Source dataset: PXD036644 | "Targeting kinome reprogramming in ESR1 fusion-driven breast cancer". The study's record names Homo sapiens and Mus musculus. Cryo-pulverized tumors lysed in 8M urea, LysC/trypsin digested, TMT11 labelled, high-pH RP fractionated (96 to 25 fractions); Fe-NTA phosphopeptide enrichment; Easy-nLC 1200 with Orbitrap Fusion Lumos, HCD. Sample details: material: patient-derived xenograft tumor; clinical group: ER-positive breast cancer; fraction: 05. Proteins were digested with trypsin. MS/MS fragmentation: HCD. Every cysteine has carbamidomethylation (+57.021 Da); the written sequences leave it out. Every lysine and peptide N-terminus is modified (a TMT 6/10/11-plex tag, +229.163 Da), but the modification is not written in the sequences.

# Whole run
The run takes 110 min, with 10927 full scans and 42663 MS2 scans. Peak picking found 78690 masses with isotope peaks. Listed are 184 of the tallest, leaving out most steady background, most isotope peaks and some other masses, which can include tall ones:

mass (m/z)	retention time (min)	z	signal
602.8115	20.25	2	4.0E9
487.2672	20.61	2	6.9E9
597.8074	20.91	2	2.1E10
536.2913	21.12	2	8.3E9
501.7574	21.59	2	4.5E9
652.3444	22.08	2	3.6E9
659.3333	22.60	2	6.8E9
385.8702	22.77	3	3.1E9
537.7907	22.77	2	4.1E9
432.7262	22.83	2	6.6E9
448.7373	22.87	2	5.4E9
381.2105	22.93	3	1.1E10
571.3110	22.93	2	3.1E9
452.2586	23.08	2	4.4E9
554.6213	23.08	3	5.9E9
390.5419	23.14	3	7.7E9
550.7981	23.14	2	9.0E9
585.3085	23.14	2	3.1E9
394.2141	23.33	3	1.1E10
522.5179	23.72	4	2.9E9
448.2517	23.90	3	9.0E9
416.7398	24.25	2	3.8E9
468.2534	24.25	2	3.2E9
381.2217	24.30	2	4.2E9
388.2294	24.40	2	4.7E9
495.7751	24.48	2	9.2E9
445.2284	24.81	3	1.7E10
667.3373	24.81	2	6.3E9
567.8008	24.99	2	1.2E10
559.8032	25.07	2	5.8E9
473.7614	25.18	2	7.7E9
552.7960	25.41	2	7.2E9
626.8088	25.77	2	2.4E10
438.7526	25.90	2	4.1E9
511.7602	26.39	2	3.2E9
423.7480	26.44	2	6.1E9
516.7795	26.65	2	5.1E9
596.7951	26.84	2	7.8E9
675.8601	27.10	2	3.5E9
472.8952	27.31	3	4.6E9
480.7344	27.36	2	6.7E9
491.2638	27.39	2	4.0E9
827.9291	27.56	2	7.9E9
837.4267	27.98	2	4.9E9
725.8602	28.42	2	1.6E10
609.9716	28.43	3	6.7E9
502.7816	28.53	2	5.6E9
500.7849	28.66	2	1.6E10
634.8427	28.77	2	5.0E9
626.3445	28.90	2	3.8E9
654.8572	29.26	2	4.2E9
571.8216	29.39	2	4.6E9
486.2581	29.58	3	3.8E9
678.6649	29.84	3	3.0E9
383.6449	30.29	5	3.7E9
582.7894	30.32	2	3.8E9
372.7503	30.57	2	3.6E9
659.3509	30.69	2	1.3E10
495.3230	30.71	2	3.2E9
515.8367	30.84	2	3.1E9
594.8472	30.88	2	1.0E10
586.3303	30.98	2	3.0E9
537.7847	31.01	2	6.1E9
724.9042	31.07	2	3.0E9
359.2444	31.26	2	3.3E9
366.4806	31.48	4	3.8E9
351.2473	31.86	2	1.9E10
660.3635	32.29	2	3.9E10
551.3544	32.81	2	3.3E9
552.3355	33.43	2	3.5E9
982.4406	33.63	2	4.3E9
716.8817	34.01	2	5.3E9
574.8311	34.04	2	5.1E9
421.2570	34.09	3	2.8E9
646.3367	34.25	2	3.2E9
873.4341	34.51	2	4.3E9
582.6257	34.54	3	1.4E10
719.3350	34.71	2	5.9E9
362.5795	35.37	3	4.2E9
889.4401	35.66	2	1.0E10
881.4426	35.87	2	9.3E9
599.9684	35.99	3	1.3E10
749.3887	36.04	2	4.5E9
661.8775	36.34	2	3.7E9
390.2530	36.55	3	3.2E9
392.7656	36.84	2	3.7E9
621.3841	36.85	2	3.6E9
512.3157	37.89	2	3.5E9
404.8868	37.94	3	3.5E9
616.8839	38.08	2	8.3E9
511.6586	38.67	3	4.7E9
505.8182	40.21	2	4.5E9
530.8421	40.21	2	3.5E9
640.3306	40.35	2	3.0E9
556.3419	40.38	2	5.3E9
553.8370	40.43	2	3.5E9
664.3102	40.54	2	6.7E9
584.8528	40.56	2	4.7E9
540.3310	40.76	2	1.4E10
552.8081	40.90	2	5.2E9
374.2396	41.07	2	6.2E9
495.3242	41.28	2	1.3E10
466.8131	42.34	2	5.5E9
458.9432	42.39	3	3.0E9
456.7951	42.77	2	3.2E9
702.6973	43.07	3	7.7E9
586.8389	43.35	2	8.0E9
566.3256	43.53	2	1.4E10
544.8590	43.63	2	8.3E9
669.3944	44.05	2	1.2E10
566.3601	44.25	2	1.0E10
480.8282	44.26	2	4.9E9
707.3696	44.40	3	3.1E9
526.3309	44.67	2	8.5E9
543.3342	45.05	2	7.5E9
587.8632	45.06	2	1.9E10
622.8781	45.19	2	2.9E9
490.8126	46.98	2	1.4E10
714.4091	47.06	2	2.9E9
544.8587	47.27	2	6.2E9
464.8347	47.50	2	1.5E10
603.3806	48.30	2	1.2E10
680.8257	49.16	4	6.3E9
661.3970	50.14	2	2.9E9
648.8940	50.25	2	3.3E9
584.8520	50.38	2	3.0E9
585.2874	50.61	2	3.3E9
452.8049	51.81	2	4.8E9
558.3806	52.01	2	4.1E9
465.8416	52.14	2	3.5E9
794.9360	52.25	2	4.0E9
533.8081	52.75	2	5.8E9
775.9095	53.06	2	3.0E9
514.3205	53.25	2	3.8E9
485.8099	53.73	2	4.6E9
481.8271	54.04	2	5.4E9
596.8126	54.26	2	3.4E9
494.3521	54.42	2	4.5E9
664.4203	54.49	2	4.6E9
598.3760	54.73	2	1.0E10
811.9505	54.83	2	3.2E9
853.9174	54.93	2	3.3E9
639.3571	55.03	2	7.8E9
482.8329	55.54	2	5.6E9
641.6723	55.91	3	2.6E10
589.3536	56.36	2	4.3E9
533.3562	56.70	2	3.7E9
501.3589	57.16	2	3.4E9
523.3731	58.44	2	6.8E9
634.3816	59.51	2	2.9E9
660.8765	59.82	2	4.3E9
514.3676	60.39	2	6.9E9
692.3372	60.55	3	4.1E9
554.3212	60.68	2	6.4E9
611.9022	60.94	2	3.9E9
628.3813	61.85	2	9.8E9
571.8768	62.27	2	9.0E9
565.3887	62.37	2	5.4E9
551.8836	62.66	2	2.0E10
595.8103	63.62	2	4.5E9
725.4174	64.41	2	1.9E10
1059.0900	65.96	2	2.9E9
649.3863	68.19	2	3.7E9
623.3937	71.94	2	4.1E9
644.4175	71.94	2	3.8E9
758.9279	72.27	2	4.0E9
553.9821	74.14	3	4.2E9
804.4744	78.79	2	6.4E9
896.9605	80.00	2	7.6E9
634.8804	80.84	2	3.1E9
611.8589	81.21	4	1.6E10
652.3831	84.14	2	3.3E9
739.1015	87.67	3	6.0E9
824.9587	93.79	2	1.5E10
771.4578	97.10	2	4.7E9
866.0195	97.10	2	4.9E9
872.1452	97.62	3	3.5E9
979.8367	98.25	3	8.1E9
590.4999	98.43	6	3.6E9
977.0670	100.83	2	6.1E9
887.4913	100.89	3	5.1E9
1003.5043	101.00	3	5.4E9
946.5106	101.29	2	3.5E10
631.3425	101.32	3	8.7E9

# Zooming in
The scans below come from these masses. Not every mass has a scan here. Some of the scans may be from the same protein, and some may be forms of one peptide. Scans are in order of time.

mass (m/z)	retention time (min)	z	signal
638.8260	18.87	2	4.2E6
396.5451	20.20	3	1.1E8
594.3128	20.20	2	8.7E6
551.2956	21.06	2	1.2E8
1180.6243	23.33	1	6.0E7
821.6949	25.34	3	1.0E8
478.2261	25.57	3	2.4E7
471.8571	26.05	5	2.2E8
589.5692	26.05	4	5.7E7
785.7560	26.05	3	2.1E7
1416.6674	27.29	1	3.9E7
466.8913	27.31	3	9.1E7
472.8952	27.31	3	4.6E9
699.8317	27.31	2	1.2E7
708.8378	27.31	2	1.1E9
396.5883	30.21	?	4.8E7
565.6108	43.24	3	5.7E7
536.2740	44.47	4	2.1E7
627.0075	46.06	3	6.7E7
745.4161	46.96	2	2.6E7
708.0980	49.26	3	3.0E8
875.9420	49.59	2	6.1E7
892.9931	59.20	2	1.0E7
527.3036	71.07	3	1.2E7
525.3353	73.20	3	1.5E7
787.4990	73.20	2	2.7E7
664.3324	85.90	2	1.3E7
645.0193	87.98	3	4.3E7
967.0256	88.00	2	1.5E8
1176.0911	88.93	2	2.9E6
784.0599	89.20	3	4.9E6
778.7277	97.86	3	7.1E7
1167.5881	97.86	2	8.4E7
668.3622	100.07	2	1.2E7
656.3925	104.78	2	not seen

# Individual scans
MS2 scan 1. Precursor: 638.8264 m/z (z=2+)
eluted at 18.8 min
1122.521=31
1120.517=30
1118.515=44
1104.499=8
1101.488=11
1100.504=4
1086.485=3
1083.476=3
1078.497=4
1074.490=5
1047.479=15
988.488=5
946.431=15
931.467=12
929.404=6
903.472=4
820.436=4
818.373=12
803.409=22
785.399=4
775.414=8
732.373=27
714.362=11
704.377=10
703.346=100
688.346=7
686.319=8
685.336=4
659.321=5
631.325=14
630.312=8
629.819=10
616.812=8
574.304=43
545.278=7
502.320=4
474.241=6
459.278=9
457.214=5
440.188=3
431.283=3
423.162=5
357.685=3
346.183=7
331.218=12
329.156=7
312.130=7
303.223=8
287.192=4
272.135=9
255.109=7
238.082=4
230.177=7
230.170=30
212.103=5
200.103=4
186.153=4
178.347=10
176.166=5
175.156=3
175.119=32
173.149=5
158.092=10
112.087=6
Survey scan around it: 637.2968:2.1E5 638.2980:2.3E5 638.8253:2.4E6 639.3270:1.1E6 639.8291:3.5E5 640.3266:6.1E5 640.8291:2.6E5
Putative peptide: TQDGTAQGNR
Conf.: almost certain
Source protein: Integrin beta-4 (ITGB4, P16144)
Annotated peaks:
703.346,y7
574.304,b3
175.119,y1
230.170,cleaved tag
732.373,b5
803.409,b6
946.431,y9
631.325,b4
331.218,b1
931.467,b7
818.373,y8
714.362,b5-H2O
158.092,y1-NH3
704.377,a5
629.819,prec-H2O^2
459.278,b2
272.135,y2-NH3
303.223,a1
630.312,prec-NH3^2
775.414,a6
686.319,y7-NH3
329.156,y3-NH3
545.278,y5
346.183,y3
474.241,y4
929.404,y9-NH3
112.087,imm(R-NH3)
457.214,y4-NH3
988.488,b8
200.103,internal AQ
685.336,y7-H2O
785.399,b6-H2O
903.472,a7
431.283,a2

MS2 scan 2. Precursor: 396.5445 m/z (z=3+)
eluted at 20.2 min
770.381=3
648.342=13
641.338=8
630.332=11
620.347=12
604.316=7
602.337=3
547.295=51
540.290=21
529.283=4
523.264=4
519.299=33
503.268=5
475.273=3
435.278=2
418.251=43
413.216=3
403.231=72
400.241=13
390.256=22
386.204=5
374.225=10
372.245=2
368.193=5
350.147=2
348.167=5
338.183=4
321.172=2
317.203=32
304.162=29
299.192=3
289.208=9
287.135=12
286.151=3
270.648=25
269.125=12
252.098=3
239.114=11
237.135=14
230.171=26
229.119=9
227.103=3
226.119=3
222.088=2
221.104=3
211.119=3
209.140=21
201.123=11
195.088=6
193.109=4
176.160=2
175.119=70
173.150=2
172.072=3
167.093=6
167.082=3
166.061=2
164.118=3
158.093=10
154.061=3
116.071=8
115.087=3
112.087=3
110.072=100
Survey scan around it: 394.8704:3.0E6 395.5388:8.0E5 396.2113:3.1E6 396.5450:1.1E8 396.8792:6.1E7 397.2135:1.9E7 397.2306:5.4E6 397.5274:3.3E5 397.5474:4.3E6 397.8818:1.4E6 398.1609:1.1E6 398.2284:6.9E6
Putative peptide: STETHVER
Conf.: almost certain
Source protein: Tyrosine-protein phosphatase non-receptor type 23 (PTPN23, Q9H3S7)
Annotated peaks:
110.072,imm(H)
403.231,y3
175.119,y1
547.295,b3
418.251,b2
519.299,a3
317.203,b1
304.162,y2
230.171,cleaved tag
270.648,y4^2
390.256,a2
209.140,internal HV-CO
540.290,y4
237.135,internal HV
400.241,b2-H2O
648.342,b4
287.135,y2-NH3
620.347,a4
239.114,internal TH
201.123,internal VE-CO
630.332,b4-H2O
158.093,y1-NH3
229.119,internal VE
289.208,a1
641.338,y5
386.204,y3-NH3
529.283,b3-H2O
338.183,internal THV
523.264,y4-NH3
221.104,internal TH-H2O
286.151,y2-H2O
112.087,imm(R-NH3)
211.119,internal TH-CO
770.381,y6
321.172,y5^2

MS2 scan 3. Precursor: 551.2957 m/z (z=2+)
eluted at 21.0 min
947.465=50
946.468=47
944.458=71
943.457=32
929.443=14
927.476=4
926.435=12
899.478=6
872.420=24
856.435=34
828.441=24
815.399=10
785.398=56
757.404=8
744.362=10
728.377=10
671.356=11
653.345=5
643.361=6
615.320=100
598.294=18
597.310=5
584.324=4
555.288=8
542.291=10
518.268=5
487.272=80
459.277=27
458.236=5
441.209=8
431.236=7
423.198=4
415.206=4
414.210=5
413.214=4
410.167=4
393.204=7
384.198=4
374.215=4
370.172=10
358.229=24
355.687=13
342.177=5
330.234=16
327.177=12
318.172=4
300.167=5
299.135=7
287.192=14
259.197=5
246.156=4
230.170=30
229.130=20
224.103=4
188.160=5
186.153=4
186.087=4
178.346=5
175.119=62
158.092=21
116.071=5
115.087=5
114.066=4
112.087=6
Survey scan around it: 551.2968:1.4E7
Putative peptide: GAEPSGGAAR
Conf.: almost certain
Source protein: Ubiquitin-conjugating enzyme E2 C (UBE2C, O00762)
Annotated peaks:
615.320,y7
487.272,b3
175.119,y1
785.398,b7
856.435,b8
230.170,cleaved tag
459.277,a3
828.441,a8
358.229,b2
158.092,y1-NH3
229.130,y2-NH3
598.294,y7-NH3
330.234,a2
287.192,b1
671.356,b5
728.377,b6
370.172,internal PSGGA
815.399,y9
744.362,y8
542.291,prec-H2O^2
757.404,a7
441.209,internal PSGGAA
431.236,y5
299.135,internal PSGG
899.478,a9
112.087,imm(R-NH3)
643.361,a5
300.167,y3-NH3
259.197,a1
653.345,b5-H2O
518.268,y6
414.210,y5-NH3
597.310,y7-H2O
927.476,b9
246.156,y2
584.324,b4
186.087,internal GGA
374.215,y4

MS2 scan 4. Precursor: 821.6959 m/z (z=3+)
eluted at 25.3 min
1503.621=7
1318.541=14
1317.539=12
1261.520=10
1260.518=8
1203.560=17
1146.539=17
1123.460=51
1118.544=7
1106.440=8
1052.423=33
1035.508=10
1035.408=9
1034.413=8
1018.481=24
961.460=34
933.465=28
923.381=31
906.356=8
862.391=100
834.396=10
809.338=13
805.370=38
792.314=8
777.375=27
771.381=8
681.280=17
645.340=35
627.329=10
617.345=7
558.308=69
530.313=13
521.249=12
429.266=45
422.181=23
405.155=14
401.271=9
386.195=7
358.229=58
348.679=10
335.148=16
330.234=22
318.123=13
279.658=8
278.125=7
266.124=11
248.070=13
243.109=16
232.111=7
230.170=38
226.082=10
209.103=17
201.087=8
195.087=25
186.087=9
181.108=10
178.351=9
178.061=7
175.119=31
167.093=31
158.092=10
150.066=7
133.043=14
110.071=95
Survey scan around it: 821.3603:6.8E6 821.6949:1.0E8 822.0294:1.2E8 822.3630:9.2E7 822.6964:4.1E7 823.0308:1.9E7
Putative peptide: QAESCGVGQGHAENQCVSCR
Conf.: almost certain
Source protein: Signal peptide, CUB and EGF-like domain-containing protein 2 (SCUBE2, Q9NQ36)
Annotated peaks:
862.391,b6
110.071,imm(H)
558.308,b3
358.229,b1
1123.460,y9
429.266,b2
805.370,b5
230.170,cleaved tag
645.340,b4
961.460,b7
1052.423,y8
167.093,internal GH-CO
175.119,y1
923.381,y7
933.465,a7
777.375,a5
195.087,internal GH
1018.481,b8
422.181,y3
330.234,a1
1203.560,b10
1146.539,b9
209.103,internal HA
681.280,y5
335.148,y2
243.109,internal NQ
405.155,y3-NH3
133.043,imm(C(cam))
1318.541,y11 isotope
809.338,y6
318.123,y2-NH3
530.313,a3
248.070,internal SC
1317.539,y11
521.249,y4
266.124,internal GHA
181.108,internal HA-CO
834.396,a6
627.329,b4-H2O
158.092,y1-NH3
1261.520,y10 isotope
186.087,internal GQ
1035.408,y8-H2O isotope
401.271,a2
1034.413,y8-H2O
792.314,y6-NH3
1260.518,y10
1106.440,y9-NH3
201.087,internal AE
906.356,y7-NH3
617.345,a4
1118.544,a9

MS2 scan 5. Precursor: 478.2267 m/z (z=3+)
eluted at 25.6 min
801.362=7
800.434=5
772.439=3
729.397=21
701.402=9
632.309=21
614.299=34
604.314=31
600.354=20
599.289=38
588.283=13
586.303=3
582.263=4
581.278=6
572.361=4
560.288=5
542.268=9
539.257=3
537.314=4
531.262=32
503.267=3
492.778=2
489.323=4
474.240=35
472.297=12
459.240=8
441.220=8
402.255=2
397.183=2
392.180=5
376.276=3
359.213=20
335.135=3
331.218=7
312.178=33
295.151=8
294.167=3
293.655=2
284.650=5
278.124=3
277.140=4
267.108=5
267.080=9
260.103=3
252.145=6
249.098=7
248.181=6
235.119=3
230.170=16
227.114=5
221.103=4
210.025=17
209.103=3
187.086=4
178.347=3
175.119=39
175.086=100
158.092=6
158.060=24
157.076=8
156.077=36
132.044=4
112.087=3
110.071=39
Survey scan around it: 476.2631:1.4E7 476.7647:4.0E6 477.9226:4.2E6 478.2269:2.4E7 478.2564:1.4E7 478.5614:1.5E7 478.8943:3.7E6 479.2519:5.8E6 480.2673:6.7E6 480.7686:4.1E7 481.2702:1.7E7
Putative peptide: EDGTW(ox)GTEHR
Conf.: highly likely
Source protein: Galectin-1 (Lgals1, P16045, Mus musculus)
Annotated peaks:
110.071,imm(H)
175.119,y1
599.289,y5
474.240,b2
614.299,b4-H2O
312.178,y2
531.262,b3
604.314,a4
632.309,b4
359.213,b1
230.170,cleaved tag
542.268,y4
441.220,y3
295.151,y2-NH3
331.218,a1
249.098,internal EH-H2O
801.362,y6
158.092,y1-NH3
581.278,y5-H2O
392.180,y6-H2O^2
267.108,internal EH
582.263,y5-NH3
294.167,y2-H2O
112.087,imm(R-NH3)
260.103,internal W(ox)G
503.267,a3

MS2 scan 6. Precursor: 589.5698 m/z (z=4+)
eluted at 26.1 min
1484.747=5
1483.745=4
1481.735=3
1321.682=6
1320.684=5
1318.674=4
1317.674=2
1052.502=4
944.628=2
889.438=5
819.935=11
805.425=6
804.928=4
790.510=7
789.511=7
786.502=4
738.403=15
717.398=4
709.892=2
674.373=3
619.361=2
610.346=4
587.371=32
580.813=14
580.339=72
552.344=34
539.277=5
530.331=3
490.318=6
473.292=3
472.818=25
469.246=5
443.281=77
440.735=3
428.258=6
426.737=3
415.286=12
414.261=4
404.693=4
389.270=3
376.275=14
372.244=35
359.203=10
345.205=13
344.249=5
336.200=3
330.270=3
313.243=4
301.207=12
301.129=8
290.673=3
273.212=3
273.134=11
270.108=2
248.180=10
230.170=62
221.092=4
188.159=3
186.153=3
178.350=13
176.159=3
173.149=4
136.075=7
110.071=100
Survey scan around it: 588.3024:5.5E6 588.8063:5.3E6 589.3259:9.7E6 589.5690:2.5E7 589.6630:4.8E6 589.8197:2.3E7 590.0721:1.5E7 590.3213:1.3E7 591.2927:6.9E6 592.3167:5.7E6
Putative peptide: AAAHHYGAQCDKPNK
Conf.: almost certain
Source protein: NADH dehydrogenase [ubiquinone] 1 alpha subcomplex subunit 8 (NDUFA8, P51970)
Annotated peaks:
110.071,imm(H)
443.281,b3
580.339,b4
230.170,cleaved tag
372.244,b2
552.344,a4
587.371,y3
472.818,y4^2
738.403,y9^2
376.275,y1
415.286,a3
301.207,b1
273.134,internal HY-CO
819.935,y10^2
359.203,b5^2
301.129,internal HY
136.075,imm(Y)
490.318,y2
344.249,a2
469.246,b7^2
610.346,y6^2
717.398,b5
221.092,internal YG
440.735,b6^2
273.212,a1
674.373,y7^2
473.292,y2-NH3
290.673,b4^2
530.331,y5^2
709.892,y8^2
944.628,y4

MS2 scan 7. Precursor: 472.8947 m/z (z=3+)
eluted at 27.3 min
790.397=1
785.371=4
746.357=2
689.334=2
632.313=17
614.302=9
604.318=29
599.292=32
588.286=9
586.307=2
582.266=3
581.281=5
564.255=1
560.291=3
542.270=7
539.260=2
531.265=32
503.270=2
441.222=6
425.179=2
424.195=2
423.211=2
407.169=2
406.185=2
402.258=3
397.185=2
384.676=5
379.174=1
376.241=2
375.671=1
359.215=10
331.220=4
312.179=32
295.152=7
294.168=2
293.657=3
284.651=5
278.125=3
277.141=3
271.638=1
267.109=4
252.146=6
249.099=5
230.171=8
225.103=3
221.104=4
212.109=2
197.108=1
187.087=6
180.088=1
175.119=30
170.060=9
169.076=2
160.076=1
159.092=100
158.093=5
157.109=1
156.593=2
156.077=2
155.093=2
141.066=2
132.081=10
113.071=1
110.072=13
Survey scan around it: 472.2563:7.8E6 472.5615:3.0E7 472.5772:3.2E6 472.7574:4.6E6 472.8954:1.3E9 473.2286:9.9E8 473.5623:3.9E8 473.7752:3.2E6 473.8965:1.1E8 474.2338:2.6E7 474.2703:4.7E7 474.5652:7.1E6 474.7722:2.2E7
Relative to scan 5, this peptide measures about 16.00 Da lighter. The peaks in common include scan 5's b1, b3, b4, y1, y2, y3, y4 and y5. Shifted by that mass: that scan's y6 to 785.371.
Putative peptide: EDGTWGTEHR
Conf.: almost certain
Source protein: Galectin-1 (Lgals1, P16045, Mus musculus)
Annotated peaks:
159.092,imm(W)
531.265,b3
599.292,y5
312.179,y2
175.119,y1
604.318,a4
632.313,b4
110.072,imm(H)
359.215,b1
614.302,b4-H2O
230.171,cleaved tag
295.152,y2-NH3
542.270,y4
441.222,y3
384.676,y6-NH3^2
581.281,y5-H2O
249.099,internal EH-H2O
158.093,y1-NH3
331.220,a1
785.371,y6
267.109,internal EH
582.266,y5-NH3
294.168,y2-H2O
156.593,y2^2
423.211,y3-H2O
503.270,a3
212.109,y3-H2O^2
425.179,internal GTEH
424.195,y3-NH3
157.109,y1-H2O
271.638,y4^2

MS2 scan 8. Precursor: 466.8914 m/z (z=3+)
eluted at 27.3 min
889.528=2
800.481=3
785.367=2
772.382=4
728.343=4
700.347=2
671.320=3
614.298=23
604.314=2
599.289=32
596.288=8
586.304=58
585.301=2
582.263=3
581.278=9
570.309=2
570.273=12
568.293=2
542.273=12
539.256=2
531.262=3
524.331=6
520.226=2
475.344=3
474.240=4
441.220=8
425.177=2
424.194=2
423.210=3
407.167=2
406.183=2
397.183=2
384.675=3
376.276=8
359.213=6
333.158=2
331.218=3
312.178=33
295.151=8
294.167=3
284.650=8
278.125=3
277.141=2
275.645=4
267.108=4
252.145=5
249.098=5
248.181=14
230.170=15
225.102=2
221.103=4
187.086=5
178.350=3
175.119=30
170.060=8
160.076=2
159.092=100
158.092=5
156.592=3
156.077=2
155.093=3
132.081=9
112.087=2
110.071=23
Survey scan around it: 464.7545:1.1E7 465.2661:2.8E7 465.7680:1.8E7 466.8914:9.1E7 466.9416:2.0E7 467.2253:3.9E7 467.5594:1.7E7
Relative to scan 7, this peptide measures about 18.01 Da lighter. Shared peaks include scan 7's b3, y1, y2, y2^2, y3, y4, y5 and y6. Shifted by that mass: that scan's b4 to 614.298.
Putative peptide: EDGT(-h2o)WGTEHR
Conf.: highly likely
Source protein: Galectin-1 (Lgals1, P16045, Mus musculus)
Annotated peaks:
159.092,imm(W)
586.304,a4
312.178,y2
599.289,y5
175.119,y1
614.298,b4
110.071,imm(H)
230.170,cleaved tag
542.273,y4
581.278,y5-H2O
295.151,y2-NH3
596.288,b4-H2O
441.220,y3
359.213,b1
158.092,y1-NH3
249.098,internal EH-H2O
267.108,internal EH
474.240,b2
582.263,y5-NH3
331.218,a1
531.262,b3
423.210,y3-H2O
294.167,y2-H2O
384.675,y6-NH3^2
156.592,y2^2
785.367,y6
425.177,internal GTEH
424.194,y3-NH3
112.087,imm(R-NH3)

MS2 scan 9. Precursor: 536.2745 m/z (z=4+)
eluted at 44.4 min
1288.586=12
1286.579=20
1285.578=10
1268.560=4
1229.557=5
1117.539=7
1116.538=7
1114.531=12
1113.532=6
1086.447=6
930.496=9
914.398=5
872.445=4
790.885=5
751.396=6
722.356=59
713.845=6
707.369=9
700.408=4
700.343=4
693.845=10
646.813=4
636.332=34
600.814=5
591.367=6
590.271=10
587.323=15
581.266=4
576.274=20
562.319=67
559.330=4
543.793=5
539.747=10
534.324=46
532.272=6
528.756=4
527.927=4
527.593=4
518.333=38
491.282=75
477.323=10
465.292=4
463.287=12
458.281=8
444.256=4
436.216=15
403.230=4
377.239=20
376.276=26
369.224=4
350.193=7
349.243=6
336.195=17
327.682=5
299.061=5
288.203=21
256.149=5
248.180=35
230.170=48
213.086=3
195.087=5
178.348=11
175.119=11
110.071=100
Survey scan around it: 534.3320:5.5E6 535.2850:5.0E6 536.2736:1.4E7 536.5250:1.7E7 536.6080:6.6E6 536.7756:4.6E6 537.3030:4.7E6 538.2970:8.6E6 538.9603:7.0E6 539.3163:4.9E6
Putative peptide: no confident match

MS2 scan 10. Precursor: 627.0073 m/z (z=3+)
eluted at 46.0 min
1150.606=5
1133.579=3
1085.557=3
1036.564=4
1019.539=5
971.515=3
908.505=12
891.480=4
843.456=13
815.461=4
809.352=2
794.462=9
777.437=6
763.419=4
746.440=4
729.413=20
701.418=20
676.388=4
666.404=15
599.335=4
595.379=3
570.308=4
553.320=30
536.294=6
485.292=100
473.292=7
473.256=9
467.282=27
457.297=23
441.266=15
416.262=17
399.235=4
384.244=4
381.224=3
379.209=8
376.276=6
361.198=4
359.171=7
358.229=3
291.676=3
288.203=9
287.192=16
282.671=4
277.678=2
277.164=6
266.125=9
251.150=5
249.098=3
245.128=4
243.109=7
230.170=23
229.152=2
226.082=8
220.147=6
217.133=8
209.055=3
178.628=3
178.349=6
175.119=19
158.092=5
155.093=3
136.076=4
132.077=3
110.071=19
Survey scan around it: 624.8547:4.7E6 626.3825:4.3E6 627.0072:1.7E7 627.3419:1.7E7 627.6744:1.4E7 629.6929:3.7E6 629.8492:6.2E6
Putative peptide: GPTPFNQNQLHQLR
Conf.: almost certain
Source protein: SWI/SNF-related matrix-associated actin-dependent regulator of chromatin subfamily A member 4 (SMARCA4, P51532)
Annotated peaks:
485.292,b3
553.320,y4
467.282,b3-H2O
230.170,cleaved tag
457.297,a3
729.413,b5
701.418,a5
175.119,y1
110.071,imm(H)
416.262,y3
287.192,b1
666.404,y5
843.456,b6
908.505,y7
794.462,y6
288.203,y2
266.125,internal HQ
217.133,internal PF-CO
379.209,internal QLH
243.109,internal NQ
359.171,internal PFN
277.164,y4^2
777.437,y6-NH3
536.294,y4-NH3
1019.539,y8-NH3
251.150,internal LH
1150.606,y9
158.092,y1-NH3
1036.564,y8
399.235,y3-NH3
815.461,a6
891.480,y7-NH3
245.128,internal PF
384.244,b2
1133.579,y9-NH3
1085.557,b8
971.515,b7

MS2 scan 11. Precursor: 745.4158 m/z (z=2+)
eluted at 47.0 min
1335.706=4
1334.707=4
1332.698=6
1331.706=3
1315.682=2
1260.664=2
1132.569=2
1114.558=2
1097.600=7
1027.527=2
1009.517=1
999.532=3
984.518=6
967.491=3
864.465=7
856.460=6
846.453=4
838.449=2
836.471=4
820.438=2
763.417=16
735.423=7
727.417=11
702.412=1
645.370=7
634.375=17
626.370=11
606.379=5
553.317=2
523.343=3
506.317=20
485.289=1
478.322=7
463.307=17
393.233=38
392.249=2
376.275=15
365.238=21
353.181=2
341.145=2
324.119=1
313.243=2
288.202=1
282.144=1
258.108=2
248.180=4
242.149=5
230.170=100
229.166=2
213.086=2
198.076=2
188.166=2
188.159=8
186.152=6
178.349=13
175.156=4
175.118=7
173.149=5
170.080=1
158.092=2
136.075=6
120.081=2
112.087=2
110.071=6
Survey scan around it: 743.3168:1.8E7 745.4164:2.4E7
Putative peptide: YLQETYSK
Conf.: almost certain
Source protein: Ubiquitin-conjugating enzyme E2 C (UBE2C, O00762)
Annotated peaks:
230.170,cleaved tag
393.233,b1
365.238,a1
506.317,b2
463.307,y2
634.375,b3
763.417,b4
376.275,y1
727.417,y4
626.370,y3
1097.600,y7
478.322,a2
864.465,b5
735.423,a4
856.460,y5
136.075,imm(Y)
984.518,y6
606.379,a3
242.149,internal LQ
846.453,b5-H2O
836.471,a5
967.491,y6-NH3
999.532,a6
1027.527,b6
258.108,internal QE
1114.558,b7
838.449,y5-H2O
1009.517,b6-H2O

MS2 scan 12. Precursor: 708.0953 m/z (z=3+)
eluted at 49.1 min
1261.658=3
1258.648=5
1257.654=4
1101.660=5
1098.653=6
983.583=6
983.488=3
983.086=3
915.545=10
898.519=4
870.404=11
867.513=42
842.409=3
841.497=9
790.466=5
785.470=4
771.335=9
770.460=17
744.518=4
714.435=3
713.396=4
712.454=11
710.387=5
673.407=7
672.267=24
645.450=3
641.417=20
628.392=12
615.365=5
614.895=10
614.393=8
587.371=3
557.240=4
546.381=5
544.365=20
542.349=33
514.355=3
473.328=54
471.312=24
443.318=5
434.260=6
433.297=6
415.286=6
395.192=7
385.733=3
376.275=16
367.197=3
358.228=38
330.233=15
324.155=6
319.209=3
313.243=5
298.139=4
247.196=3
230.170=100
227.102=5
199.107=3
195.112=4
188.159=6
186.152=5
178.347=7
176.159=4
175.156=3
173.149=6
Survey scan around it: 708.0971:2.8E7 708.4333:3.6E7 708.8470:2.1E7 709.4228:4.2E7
Putative peptide: QLAVAEGKPPEAPK
Conf.: almost certain
Source protein: Methionine--tRNA ligase, cytoplasmic (MARS1, P56192)
Annotated peaks:
230.170,cleaved tag
473.328,y2
867.513,y6
358.228,b1
542.349,b3
471.312,b2
544.365,y3
641.417,b4
770.460,y5
376.275,y1
330.233,a1
628.392,b8^2
712.454,b5
841.497,b6
395.192,internal PPEA
673.407,y4
434.260,y6^2
324.155,internal PPE
415.286,internal GK
443.318,a2
227.102,internal PE
615.365,internal AEGK
898.519,b7
298.139,internal PEA
195.112,internal PP
514.355,a3
199.107,internal PE-CO
385.733,y5^2

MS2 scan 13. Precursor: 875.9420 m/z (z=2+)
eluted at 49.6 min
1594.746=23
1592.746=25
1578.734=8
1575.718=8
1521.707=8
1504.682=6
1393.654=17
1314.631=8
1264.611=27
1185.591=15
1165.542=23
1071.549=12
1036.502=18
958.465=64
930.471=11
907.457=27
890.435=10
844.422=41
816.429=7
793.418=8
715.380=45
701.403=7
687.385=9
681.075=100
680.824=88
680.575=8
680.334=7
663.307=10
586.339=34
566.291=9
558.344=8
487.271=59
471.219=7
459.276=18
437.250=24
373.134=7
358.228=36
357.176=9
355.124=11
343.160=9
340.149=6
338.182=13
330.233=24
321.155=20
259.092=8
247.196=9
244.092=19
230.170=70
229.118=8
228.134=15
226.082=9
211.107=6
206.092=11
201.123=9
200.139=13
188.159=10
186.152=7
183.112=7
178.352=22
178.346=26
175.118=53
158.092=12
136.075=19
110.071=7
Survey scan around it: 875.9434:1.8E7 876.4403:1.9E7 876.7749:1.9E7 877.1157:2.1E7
Putative peptide: QEVEENLNEVYR
Conf.: almost certain
Source protein: Integrin beta-4 (ITGB4, P16144)
Annotated peaks:
230.170,cleaved tag
958.465,b6
487.271,b2
175.118,y1
715.380,b4
844.422,b5
358.228,b1
586.339,b3
907.457,y7
1264.611,y10
330.233,a1
437.250,y3
1165.542,y9
321.155,y2-NH3
244.092,internal EN
136.075,imm(Y)
1036.502,y8
459.276,a2
1393.654,y11
228.134,internal NL
1185.591,b8
200.139,internal NL-CO
338.182,y2
1071.549,b7
158.092,y1-NH3
355.124,internal EEN-H2O
930.471,a6
890.435,y7-NH3
663.307,y5-NH3
226.082,internal EN-H2O
357.176,internal ENL
687.385,a4
201.123,internal EV-CO
566.291,y4
343.160,internal NEV
259.092,internal EE
793.418,y6
558.344,a3
229.118,internal EV
1314.631,b9
373.134,internal EEN
816.429,a5
471.219,internal ENLN
680.334,y5
211.107,internal EV-H2O

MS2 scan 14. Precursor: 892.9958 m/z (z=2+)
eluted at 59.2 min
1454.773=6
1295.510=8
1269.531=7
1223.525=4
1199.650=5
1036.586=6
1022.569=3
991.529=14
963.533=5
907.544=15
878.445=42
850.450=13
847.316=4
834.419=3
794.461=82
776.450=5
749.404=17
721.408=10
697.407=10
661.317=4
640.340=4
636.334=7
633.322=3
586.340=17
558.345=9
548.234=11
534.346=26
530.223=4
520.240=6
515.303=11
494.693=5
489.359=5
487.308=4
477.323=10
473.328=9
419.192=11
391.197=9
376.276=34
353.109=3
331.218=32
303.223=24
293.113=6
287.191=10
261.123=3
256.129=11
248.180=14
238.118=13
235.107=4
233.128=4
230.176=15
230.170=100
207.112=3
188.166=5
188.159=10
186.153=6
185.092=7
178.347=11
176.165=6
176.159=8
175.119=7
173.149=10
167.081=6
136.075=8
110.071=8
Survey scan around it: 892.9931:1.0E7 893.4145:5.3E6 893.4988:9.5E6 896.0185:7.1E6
Putative peptide: TPSAYELPYGTK
Conf.: almost certain
Source protein: CMP-N-acetylneuraminate-beta-galactosamide-alpha-2,3-sialyltransferase 4 (ST3GAL4, Q11206)
Annotated peaks:
230.170,cleaved tag
794.461,y5
878.445,b6
376.276,y1
331.218,b1
534.346,y3
303.223,a1
749.404,b5
586.340,b4
907.544,y6
991.529,b7
238.118,internal PSA-H2O
850.450,a6
256.129,internal PSA
548.234,internal PSAYE
515.303,b3
419.192,internal PSAY
697.407,y4
721.408,a5
477.323,y2
558.345,a4
136.075,imm(Y)
185.092,internal PS
167.081,internal PS-H2O
293.113,internal YE
1454.773,y11
1036.586,y7
776.450,y5-H2O
963.533,a7
1199.650,y8
233.128,internal PY-CO
487.308,a3
235.107,internal AY
661.317,internal PSAYEL
207.112,internal AY-CO
261.123,internal PY

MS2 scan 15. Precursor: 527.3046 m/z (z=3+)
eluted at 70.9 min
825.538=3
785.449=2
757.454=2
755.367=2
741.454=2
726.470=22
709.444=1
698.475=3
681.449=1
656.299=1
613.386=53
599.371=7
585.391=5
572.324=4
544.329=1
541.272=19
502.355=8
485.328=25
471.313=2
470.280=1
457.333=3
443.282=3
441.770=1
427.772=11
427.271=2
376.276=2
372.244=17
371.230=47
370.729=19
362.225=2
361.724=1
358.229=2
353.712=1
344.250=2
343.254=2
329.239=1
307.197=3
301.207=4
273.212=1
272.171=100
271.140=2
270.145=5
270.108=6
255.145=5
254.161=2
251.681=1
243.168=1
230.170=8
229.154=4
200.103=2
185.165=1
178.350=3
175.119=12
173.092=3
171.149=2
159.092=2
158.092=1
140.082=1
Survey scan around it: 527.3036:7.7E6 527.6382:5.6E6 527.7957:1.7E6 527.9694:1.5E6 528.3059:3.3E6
Putative peptide: AALQLVVDPGDPR
Conf.: almost certain
Source protein: Serine/threonine-protein kinase PAK 4 (PAK4, O96013)
Annotated peaks:
272.171,y2
613.386,b4
485.328,b3
726.470,b5
541.272,y5
372.244,b2
175.119,y1
230.170,cleaved tag
270.108,internal DPG
585.391,a4
255.145,y2-NH3
301.207,b1
698.475,a5
825.538,b6
457.333,a3
254.161,y2-H2O
271.140,y5^2
344.250,a2
755.367,y7
656.299,y6
158.092,y1-NH3
709.444,b5-NH3
273.212,a1

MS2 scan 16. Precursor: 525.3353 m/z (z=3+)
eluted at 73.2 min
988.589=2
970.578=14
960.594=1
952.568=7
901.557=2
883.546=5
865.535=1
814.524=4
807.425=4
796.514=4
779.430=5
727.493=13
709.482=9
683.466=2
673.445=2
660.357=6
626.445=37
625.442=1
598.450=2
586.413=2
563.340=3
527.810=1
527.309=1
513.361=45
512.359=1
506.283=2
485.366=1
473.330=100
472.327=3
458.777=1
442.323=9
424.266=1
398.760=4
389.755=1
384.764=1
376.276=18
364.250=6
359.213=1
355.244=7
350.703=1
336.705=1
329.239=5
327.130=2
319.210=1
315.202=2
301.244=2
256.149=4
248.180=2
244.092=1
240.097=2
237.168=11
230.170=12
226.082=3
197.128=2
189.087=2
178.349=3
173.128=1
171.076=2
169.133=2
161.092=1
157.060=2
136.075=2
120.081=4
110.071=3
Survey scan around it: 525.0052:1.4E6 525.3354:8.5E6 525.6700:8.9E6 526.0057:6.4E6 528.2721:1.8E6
Putative peptide: VLAITSSSIPK
Conf.: almost certain
Source protein: CMP-N-acetylneuraminate-beta-galactosamide-alpha-2,3-sialyltransferase 4 (ST3GAL4, Q11206)
Annotated peaks:
473.330,y2
513.361,b3
626.445,b4
376.276,y1
970.578,b8-H2O
727.493,b5
230.170,cleaved tag
237.168,y2^2
442.323,b2
709.482,b5-H2O
883.546,b7-H2O
329.239,b1
796.514,b6-H2O
814.524,b6
171.076,internal TS-H2O
189.087,internal TS
988.589,b8
901.557,b7
598.450,a4
586.413,y3
301.244,a1
673.445,y4
960.594,a8
161.092,internal TS-CO
485.366,a3

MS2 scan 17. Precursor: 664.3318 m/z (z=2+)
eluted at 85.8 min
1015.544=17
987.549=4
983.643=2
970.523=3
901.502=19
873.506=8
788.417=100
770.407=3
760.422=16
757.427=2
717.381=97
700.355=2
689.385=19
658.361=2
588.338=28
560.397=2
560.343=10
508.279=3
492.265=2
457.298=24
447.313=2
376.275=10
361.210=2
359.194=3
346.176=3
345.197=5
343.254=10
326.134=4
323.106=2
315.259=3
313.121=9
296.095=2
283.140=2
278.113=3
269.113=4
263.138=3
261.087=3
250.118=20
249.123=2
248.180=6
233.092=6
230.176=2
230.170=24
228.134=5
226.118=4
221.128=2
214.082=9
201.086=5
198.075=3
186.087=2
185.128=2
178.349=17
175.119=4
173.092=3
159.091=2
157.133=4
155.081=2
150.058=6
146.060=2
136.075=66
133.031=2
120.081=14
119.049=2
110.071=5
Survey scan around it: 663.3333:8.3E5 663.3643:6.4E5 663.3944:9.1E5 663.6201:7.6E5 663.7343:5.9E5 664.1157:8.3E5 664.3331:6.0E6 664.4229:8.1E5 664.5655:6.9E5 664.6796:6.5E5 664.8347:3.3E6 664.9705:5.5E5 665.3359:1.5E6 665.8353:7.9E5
Putative peptide: LNMEAINYM
Conf.: almost certain
Source protein: Galectin-1 (Lgals1, P16045, Mus musculus)
Annotated peaks:
788.417,b5
717.381,b4
136.075,imm(Y)
588.338,b3
457.298,b2
230.170,cleaved tag
250.118,internal NY-CO
901.502,b6
689.385,a4
1015.544,b7
760.422,a5
343.254,b1
560.343,a3
313.121,y2
873.506,a6
150.058,y1
201.086,internal EA
228.134,internal IN
987.549,a7
157.133,internal AI-CO
315.259,a1
278.113,internal NY
770.407,b5-H2O
173.092,internal EA-CO
185.128,internal AI
700.355,b4-NH3

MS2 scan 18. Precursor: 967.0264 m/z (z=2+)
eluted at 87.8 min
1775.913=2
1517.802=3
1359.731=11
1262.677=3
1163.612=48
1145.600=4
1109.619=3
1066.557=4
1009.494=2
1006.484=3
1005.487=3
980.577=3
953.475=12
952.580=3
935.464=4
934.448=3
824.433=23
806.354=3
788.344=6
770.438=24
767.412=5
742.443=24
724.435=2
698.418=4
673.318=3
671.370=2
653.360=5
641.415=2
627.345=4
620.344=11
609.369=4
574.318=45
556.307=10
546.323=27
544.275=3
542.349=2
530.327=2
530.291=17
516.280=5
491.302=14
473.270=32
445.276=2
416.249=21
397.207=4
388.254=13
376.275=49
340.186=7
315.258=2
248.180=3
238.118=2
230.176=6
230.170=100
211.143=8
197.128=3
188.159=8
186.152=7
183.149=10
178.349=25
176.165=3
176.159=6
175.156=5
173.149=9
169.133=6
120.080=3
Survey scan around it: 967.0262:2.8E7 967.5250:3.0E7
Putative peptide: WGTPVPLEGFEDK
Conf.: almost certain
Source protein: Methionine--tRNA ligase, cytoplasmic (MARS1, P56192)
Annotated peaks:
230.170,cleaved tag
376.275,y1
1163.612,y8
574.318,b3
473.270,b2
546.323,a3
770.438,b5
742.443,a5
824.433,y5
416.249,b1
491.302,y2
388.254,a1
953.475,y6
1359.731,y10
620.344,y3
556.307,b3-H2O
183.149,internal PL-CO
211.143,internal PL
340.186,internal PLE
169.133,internal PV-CO
767.412,y4
653.360,b4-H2O
1145.600,y8-H2O
935.464,y6-H2O
397.207,internal PLEG
1066.557,y7
120.080,imm(F)
952.580,a7
197.128,internal PV
673.318,internal PLEGFE
1262.677,y9
980.577,b7
1109.619,b8
1517.802,y12
544.275,internal PLEGF
671.370,b4
445.276,a2

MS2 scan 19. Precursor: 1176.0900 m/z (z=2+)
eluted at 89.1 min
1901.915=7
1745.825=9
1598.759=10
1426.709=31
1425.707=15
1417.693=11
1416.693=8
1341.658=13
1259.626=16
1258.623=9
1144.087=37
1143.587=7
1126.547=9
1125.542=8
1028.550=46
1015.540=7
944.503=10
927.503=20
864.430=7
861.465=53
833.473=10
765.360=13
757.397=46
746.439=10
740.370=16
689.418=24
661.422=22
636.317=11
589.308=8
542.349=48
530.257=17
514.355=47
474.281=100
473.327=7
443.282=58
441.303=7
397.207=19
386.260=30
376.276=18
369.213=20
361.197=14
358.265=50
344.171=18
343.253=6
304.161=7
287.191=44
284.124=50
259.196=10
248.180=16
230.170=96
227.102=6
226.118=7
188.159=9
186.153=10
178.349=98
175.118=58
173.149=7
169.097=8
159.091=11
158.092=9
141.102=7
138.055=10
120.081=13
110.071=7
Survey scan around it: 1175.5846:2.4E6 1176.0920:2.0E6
Putative peptide: GVGVFGDM(ox)AQDTGIPADIWR at M+1
Conf.: almost certain
Source protein: Methionine--tRNA ligase, cytoplasmic (MARS1, P56192)
Annotated peaks:
474.281,y3
230.170,cleaved tag
443.282,b3
175.118,y1
861.465,b7
284.124,internal PAD
358.265,a2
542.349,b4
514.355,a4
757.397,y6
1028.550,y9
287.191,b1
1426.709,y13-CH4SO isotope
386.260,b2
689.418,b5
661.422,a5
369.213,internal TGIP
927.503,y8
397.207,internal IPAD
344.171,y2-NH3
1259.626,b11-CH4SO isotope
740.370,y6-NH3
1425.707,y13-CH4SO
361.197,y2
120.081,imm(F)
159.091,imm(W)
1417.693,b13-CH4SO isotope
636.317,y11^2
259.196,a1
944.503,b8-CH4SO
833.473,a7
746.439,b6
1126.547,y10-NH3
158.092,y1-NH3
1258.623,b11-CH4SO
589.308,y4
1416.693,b13-CH4SO
169.097,internal PA
141.102,internal PA-CO
1143.587,y10
1015.540,b9-CH4SO

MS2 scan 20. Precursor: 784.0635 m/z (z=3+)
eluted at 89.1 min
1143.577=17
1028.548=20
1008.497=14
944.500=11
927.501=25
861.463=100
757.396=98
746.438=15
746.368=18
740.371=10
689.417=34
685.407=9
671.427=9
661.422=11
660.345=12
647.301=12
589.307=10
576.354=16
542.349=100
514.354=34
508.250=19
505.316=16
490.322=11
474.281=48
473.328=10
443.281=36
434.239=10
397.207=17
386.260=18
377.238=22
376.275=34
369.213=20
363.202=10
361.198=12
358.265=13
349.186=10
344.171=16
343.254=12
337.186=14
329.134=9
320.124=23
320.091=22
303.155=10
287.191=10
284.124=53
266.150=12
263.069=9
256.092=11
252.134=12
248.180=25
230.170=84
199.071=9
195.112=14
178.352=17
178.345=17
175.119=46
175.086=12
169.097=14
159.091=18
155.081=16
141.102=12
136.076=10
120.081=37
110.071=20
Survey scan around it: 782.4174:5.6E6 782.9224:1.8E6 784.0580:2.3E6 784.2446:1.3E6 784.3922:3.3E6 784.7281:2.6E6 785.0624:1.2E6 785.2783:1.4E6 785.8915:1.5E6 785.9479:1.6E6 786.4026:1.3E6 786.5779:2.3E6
Putative peptide: GVGVFGDM(ox)AQDTGIPADIWR
Conf.: almost certain
Source protein: Methionine--tRNA ligase, cytoplasmic (MARS1, P56192)
Annotated peaks:
861.463,b7
542.349,b4
757.396,y6
230.170,cleaved tag
284.124,internal PAD
474.281,y3
175.119,y1
120.081,imm(F)
443.281,b3
689.417,b5
514.354,a4
927.501,y8
320.124,internal FGD
320.091,internal GDM(ox)
1028.548,y9
369.213,internal TGIP
386.260,b2
159.091,imm(W)
1143.577,y10
397.207,internal IPAD
344.171,y2-NH3
746.438,b6
1008.497,b8
169.097,internal PA
358.265,a2
141.102,internal PA-CO
361.198,y2
660.345,y5
944.500,b8-CH4SO
661.422,a5
287.191,b1
740.371,y6-NH3
589.307,y4
263.069,internal DM(ox)

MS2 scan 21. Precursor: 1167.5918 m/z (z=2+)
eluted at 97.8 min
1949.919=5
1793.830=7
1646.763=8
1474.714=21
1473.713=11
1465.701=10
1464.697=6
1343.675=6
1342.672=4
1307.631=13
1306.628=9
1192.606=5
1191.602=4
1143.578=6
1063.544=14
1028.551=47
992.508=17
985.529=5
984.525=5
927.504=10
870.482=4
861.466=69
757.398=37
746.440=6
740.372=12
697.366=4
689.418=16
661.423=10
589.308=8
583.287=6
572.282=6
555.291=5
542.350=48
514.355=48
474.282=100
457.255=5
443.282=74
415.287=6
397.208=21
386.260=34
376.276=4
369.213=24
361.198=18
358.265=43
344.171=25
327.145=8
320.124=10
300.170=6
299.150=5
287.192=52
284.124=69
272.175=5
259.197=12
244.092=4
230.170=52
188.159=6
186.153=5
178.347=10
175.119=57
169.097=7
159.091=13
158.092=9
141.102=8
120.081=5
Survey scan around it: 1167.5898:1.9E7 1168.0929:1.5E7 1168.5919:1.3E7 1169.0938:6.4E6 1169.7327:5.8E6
Against scan 20, the neutral mass is about 16.00 Da lighter. The peaks in common include scan 20's y1, y2, y3, y4, y6, y8, y9 and y10. Moved by the same mass: scan 20's b8 to 992.508.
Putative peptide: GVGVFGDMAQDTGIPADIWR
Conf.: almost certain
Source protein: Methionine--tRNA ligase, cytoplasmic (MARS1, P56192)
Annotated peaks:
474.282,y3
443.282,b3
284.124,internal PAD
861.466,b7
175.119,y1
230.170,cleaved tag
287.192,b1
514.355,a4
542.350,b4
1028.551,y9
358.265,a2
757.398,y6
386.260,b2
344.171,y2-NH3
369.213,internal TGIP
397.208,internal IPAD
361.198,y2
992.508,b8
689.418,b5
1063.544,b9
159.091,imm(W)
1307.631,b11 isotope
740.372,y6-NH3
259.197,a1
1473.713,y13
927.504,y8
1465.701,b13 isotope
661.423,a5
320.124,internal FGD
1306.628,b11
158.092,y1-NH3
141.102,internal PA-CO
589.308,y4
169.097,internal PA
1464.697,b13
300.170,internal IW
1343.675,y12 isotope
746.440,b6
1143.578,y10
415.287,a3
583.287,internal PADIW
1192.606,b10 isotope
272.175,internal IW-CO
120.081,imm(F)
457.255,y3-NH3
1191.602,b10
870.482,y7
1342.672,y12
244.092,internal QD

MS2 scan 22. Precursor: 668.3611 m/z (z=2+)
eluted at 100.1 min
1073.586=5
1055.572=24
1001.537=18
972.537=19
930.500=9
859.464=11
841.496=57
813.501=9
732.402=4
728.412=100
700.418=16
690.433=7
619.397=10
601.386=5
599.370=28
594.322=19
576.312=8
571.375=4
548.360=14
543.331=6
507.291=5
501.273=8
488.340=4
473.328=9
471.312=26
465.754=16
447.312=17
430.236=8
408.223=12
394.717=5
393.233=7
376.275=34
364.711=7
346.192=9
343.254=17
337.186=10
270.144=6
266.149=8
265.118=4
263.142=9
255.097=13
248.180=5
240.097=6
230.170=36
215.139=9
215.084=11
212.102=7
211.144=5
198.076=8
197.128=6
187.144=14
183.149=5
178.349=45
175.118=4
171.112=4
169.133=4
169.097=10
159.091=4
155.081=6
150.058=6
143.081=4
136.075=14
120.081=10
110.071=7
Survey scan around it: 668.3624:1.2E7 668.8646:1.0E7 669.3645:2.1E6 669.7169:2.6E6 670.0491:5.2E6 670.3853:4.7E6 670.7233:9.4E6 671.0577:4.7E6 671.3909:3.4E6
Putative peptide: LQQELMTLM
Conf.: almost certain
Source protein: Ubiquitin-conjugating enzyme E2 C (UBE2C, O00762)
Annotated peaks:
728.412,b4
841.496,b5
230.170,cleaved tag
599.370,b3
471.312,b2
1055.572,b7-H2O
972.537,b6
343.254,b1
700.418,a4
263.142,y2
813.501,a5
150.058,y1
1073.586,b7
571.375,a3

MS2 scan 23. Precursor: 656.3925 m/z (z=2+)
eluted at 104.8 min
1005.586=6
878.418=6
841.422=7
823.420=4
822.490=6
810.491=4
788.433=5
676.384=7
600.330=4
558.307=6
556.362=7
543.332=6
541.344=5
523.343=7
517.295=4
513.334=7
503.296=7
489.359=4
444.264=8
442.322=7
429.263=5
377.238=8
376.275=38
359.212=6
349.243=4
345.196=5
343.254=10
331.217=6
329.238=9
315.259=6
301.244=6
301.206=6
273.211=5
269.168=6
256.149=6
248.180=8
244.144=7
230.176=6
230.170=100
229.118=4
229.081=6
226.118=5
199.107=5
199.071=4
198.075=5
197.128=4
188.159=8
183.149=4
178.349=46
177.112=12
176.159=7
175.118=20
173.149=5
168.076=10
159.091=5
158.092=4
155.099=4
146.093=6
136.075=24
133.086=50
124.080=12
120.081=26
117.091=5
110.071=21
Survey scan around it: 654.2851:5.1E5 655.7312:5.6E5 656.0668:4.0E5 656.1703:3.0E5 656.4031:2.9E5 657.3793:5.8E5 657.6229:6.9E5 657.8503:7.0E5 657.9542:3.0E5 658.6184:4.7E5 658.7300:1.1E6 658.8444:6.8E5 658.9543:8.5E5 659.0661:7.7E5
Putative peptide: no confident match

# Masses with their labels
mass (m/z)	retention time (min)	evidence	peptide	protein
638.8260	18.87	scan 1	TQDGTAQGNR	ITGB4
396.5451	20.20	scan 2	STETHVER	PTPN23
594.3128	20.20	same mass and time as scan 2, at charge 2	STETHVER	PTPN23
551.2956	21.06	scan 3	GAEPSGGAAR	UBE2C
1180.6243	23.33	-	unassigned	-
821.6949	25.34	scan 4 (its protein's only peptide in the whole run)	QAESCGVGQGHAENQCVSCR	SCUBE2 (rests on one peptide)
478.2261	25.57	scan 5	EDGTW(ox)GTEHR	Lgals1
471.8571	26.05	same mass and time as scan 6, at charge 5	AAAHHYGAQCDKPNK	NDUFA8
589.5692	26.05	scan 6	AAAHHYGAQCDKPNK	NDUFA8
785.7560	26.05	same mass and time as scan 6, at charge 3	AAAHHYGAQCDKPNK	NDUFA8
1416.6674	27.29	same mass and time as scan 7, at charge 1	EDGTWGTEHR	Lgals1
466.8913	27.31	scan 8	EDGT(-h2o)WGTEHR	Lgals1
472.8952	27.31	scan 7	EDGTWGTEHR	Lgals1
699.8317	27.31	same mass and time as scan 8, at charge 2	EDGT(-h2o)WGTEHR	Lgals1
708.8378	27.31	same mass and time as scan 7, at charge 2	EDGTWGTEHR	Lgals1
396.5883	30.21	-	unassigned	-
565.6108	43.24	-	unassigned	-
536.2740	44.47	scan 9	unassigned	-
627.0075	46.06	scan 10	GPTPFNQNQLHQLR	SMARCA4
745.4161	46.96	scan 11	YLQETYSK	UBE2C
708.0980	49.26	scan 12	QLAVAEGKPPEAPK	MARS1
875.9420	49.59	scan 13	QEVEENLNEVYR	ITGB4
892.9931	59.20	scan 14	TPSAYELPYGTK	ST3GAL4
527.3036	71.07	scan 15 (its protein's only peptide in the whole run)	AALQLVVDPGDPR	PAK4 (rests on one peptide)
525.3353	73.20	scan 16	VLAITSSSIPK	ST3GAL4
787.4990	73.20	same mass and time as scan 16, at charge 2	VLAITSSSIPK	ST3GAL4
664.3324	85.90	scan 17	LNMEAINYM	Lgals1
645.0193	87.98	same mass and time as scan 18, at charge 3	WGTPVPLEGFEDK	MARS1
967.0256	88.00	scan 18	WGTPVPLEGFEDK	MARS1
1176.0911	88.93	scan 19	GVGVFGDM(ox)AQDTGIPADIWR at M+1	MARS1
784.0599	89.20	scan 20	GVGVFGDM(ox)AQDTGIPADIWR	MARS1
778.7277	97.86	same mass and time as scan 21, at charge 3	GVGVFGDMAQDTGIPADIWR	MARS1
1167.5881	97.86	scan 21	GVGVFGDMAQDTGIPADIWR	MARS1
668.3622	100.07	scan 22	LQQELMTLM	UBE2C
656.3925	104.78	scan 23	unassigned	-

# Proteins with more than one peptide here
- Scans 1 and 13: 2 peptides of Integrin beta-4 (ITGB4, P16144). These scans cover residues 845-856 and 1028-1037 of its 1822 residues.
- Scans 3, 11 and 22: 3 peptides of Ubiquitin-conjugating enzyme E2 C (UBE2C, O00762). These scans cover residues 19-28, 35-43 and 165-172 of its 179 residues.
- Scans 5, 7, 8 and 17: 2 peptides of Galectin-1 (Lgals1, P16045, Mus musculus). These scans cover residues 65-74 and 113-121 of its 135 residues.
- Scans 12, 18, 19, 20 and 21: 3 peptides of Methionine--tRNA ligase, cytoplasmic (MARS1, P56192). These scans cover residues 501-513, 599-618 and 882-895 of its 900 residues.
- Scans 14 and 16: 2 peptides of CMP-N-acetylneuraminate-beta-galactosamide-alpha-2,3-sialyltransferase 4 (ST3GAL4, Q11206). These scans cover residues 80-91 and 100-110 of its 333 residues.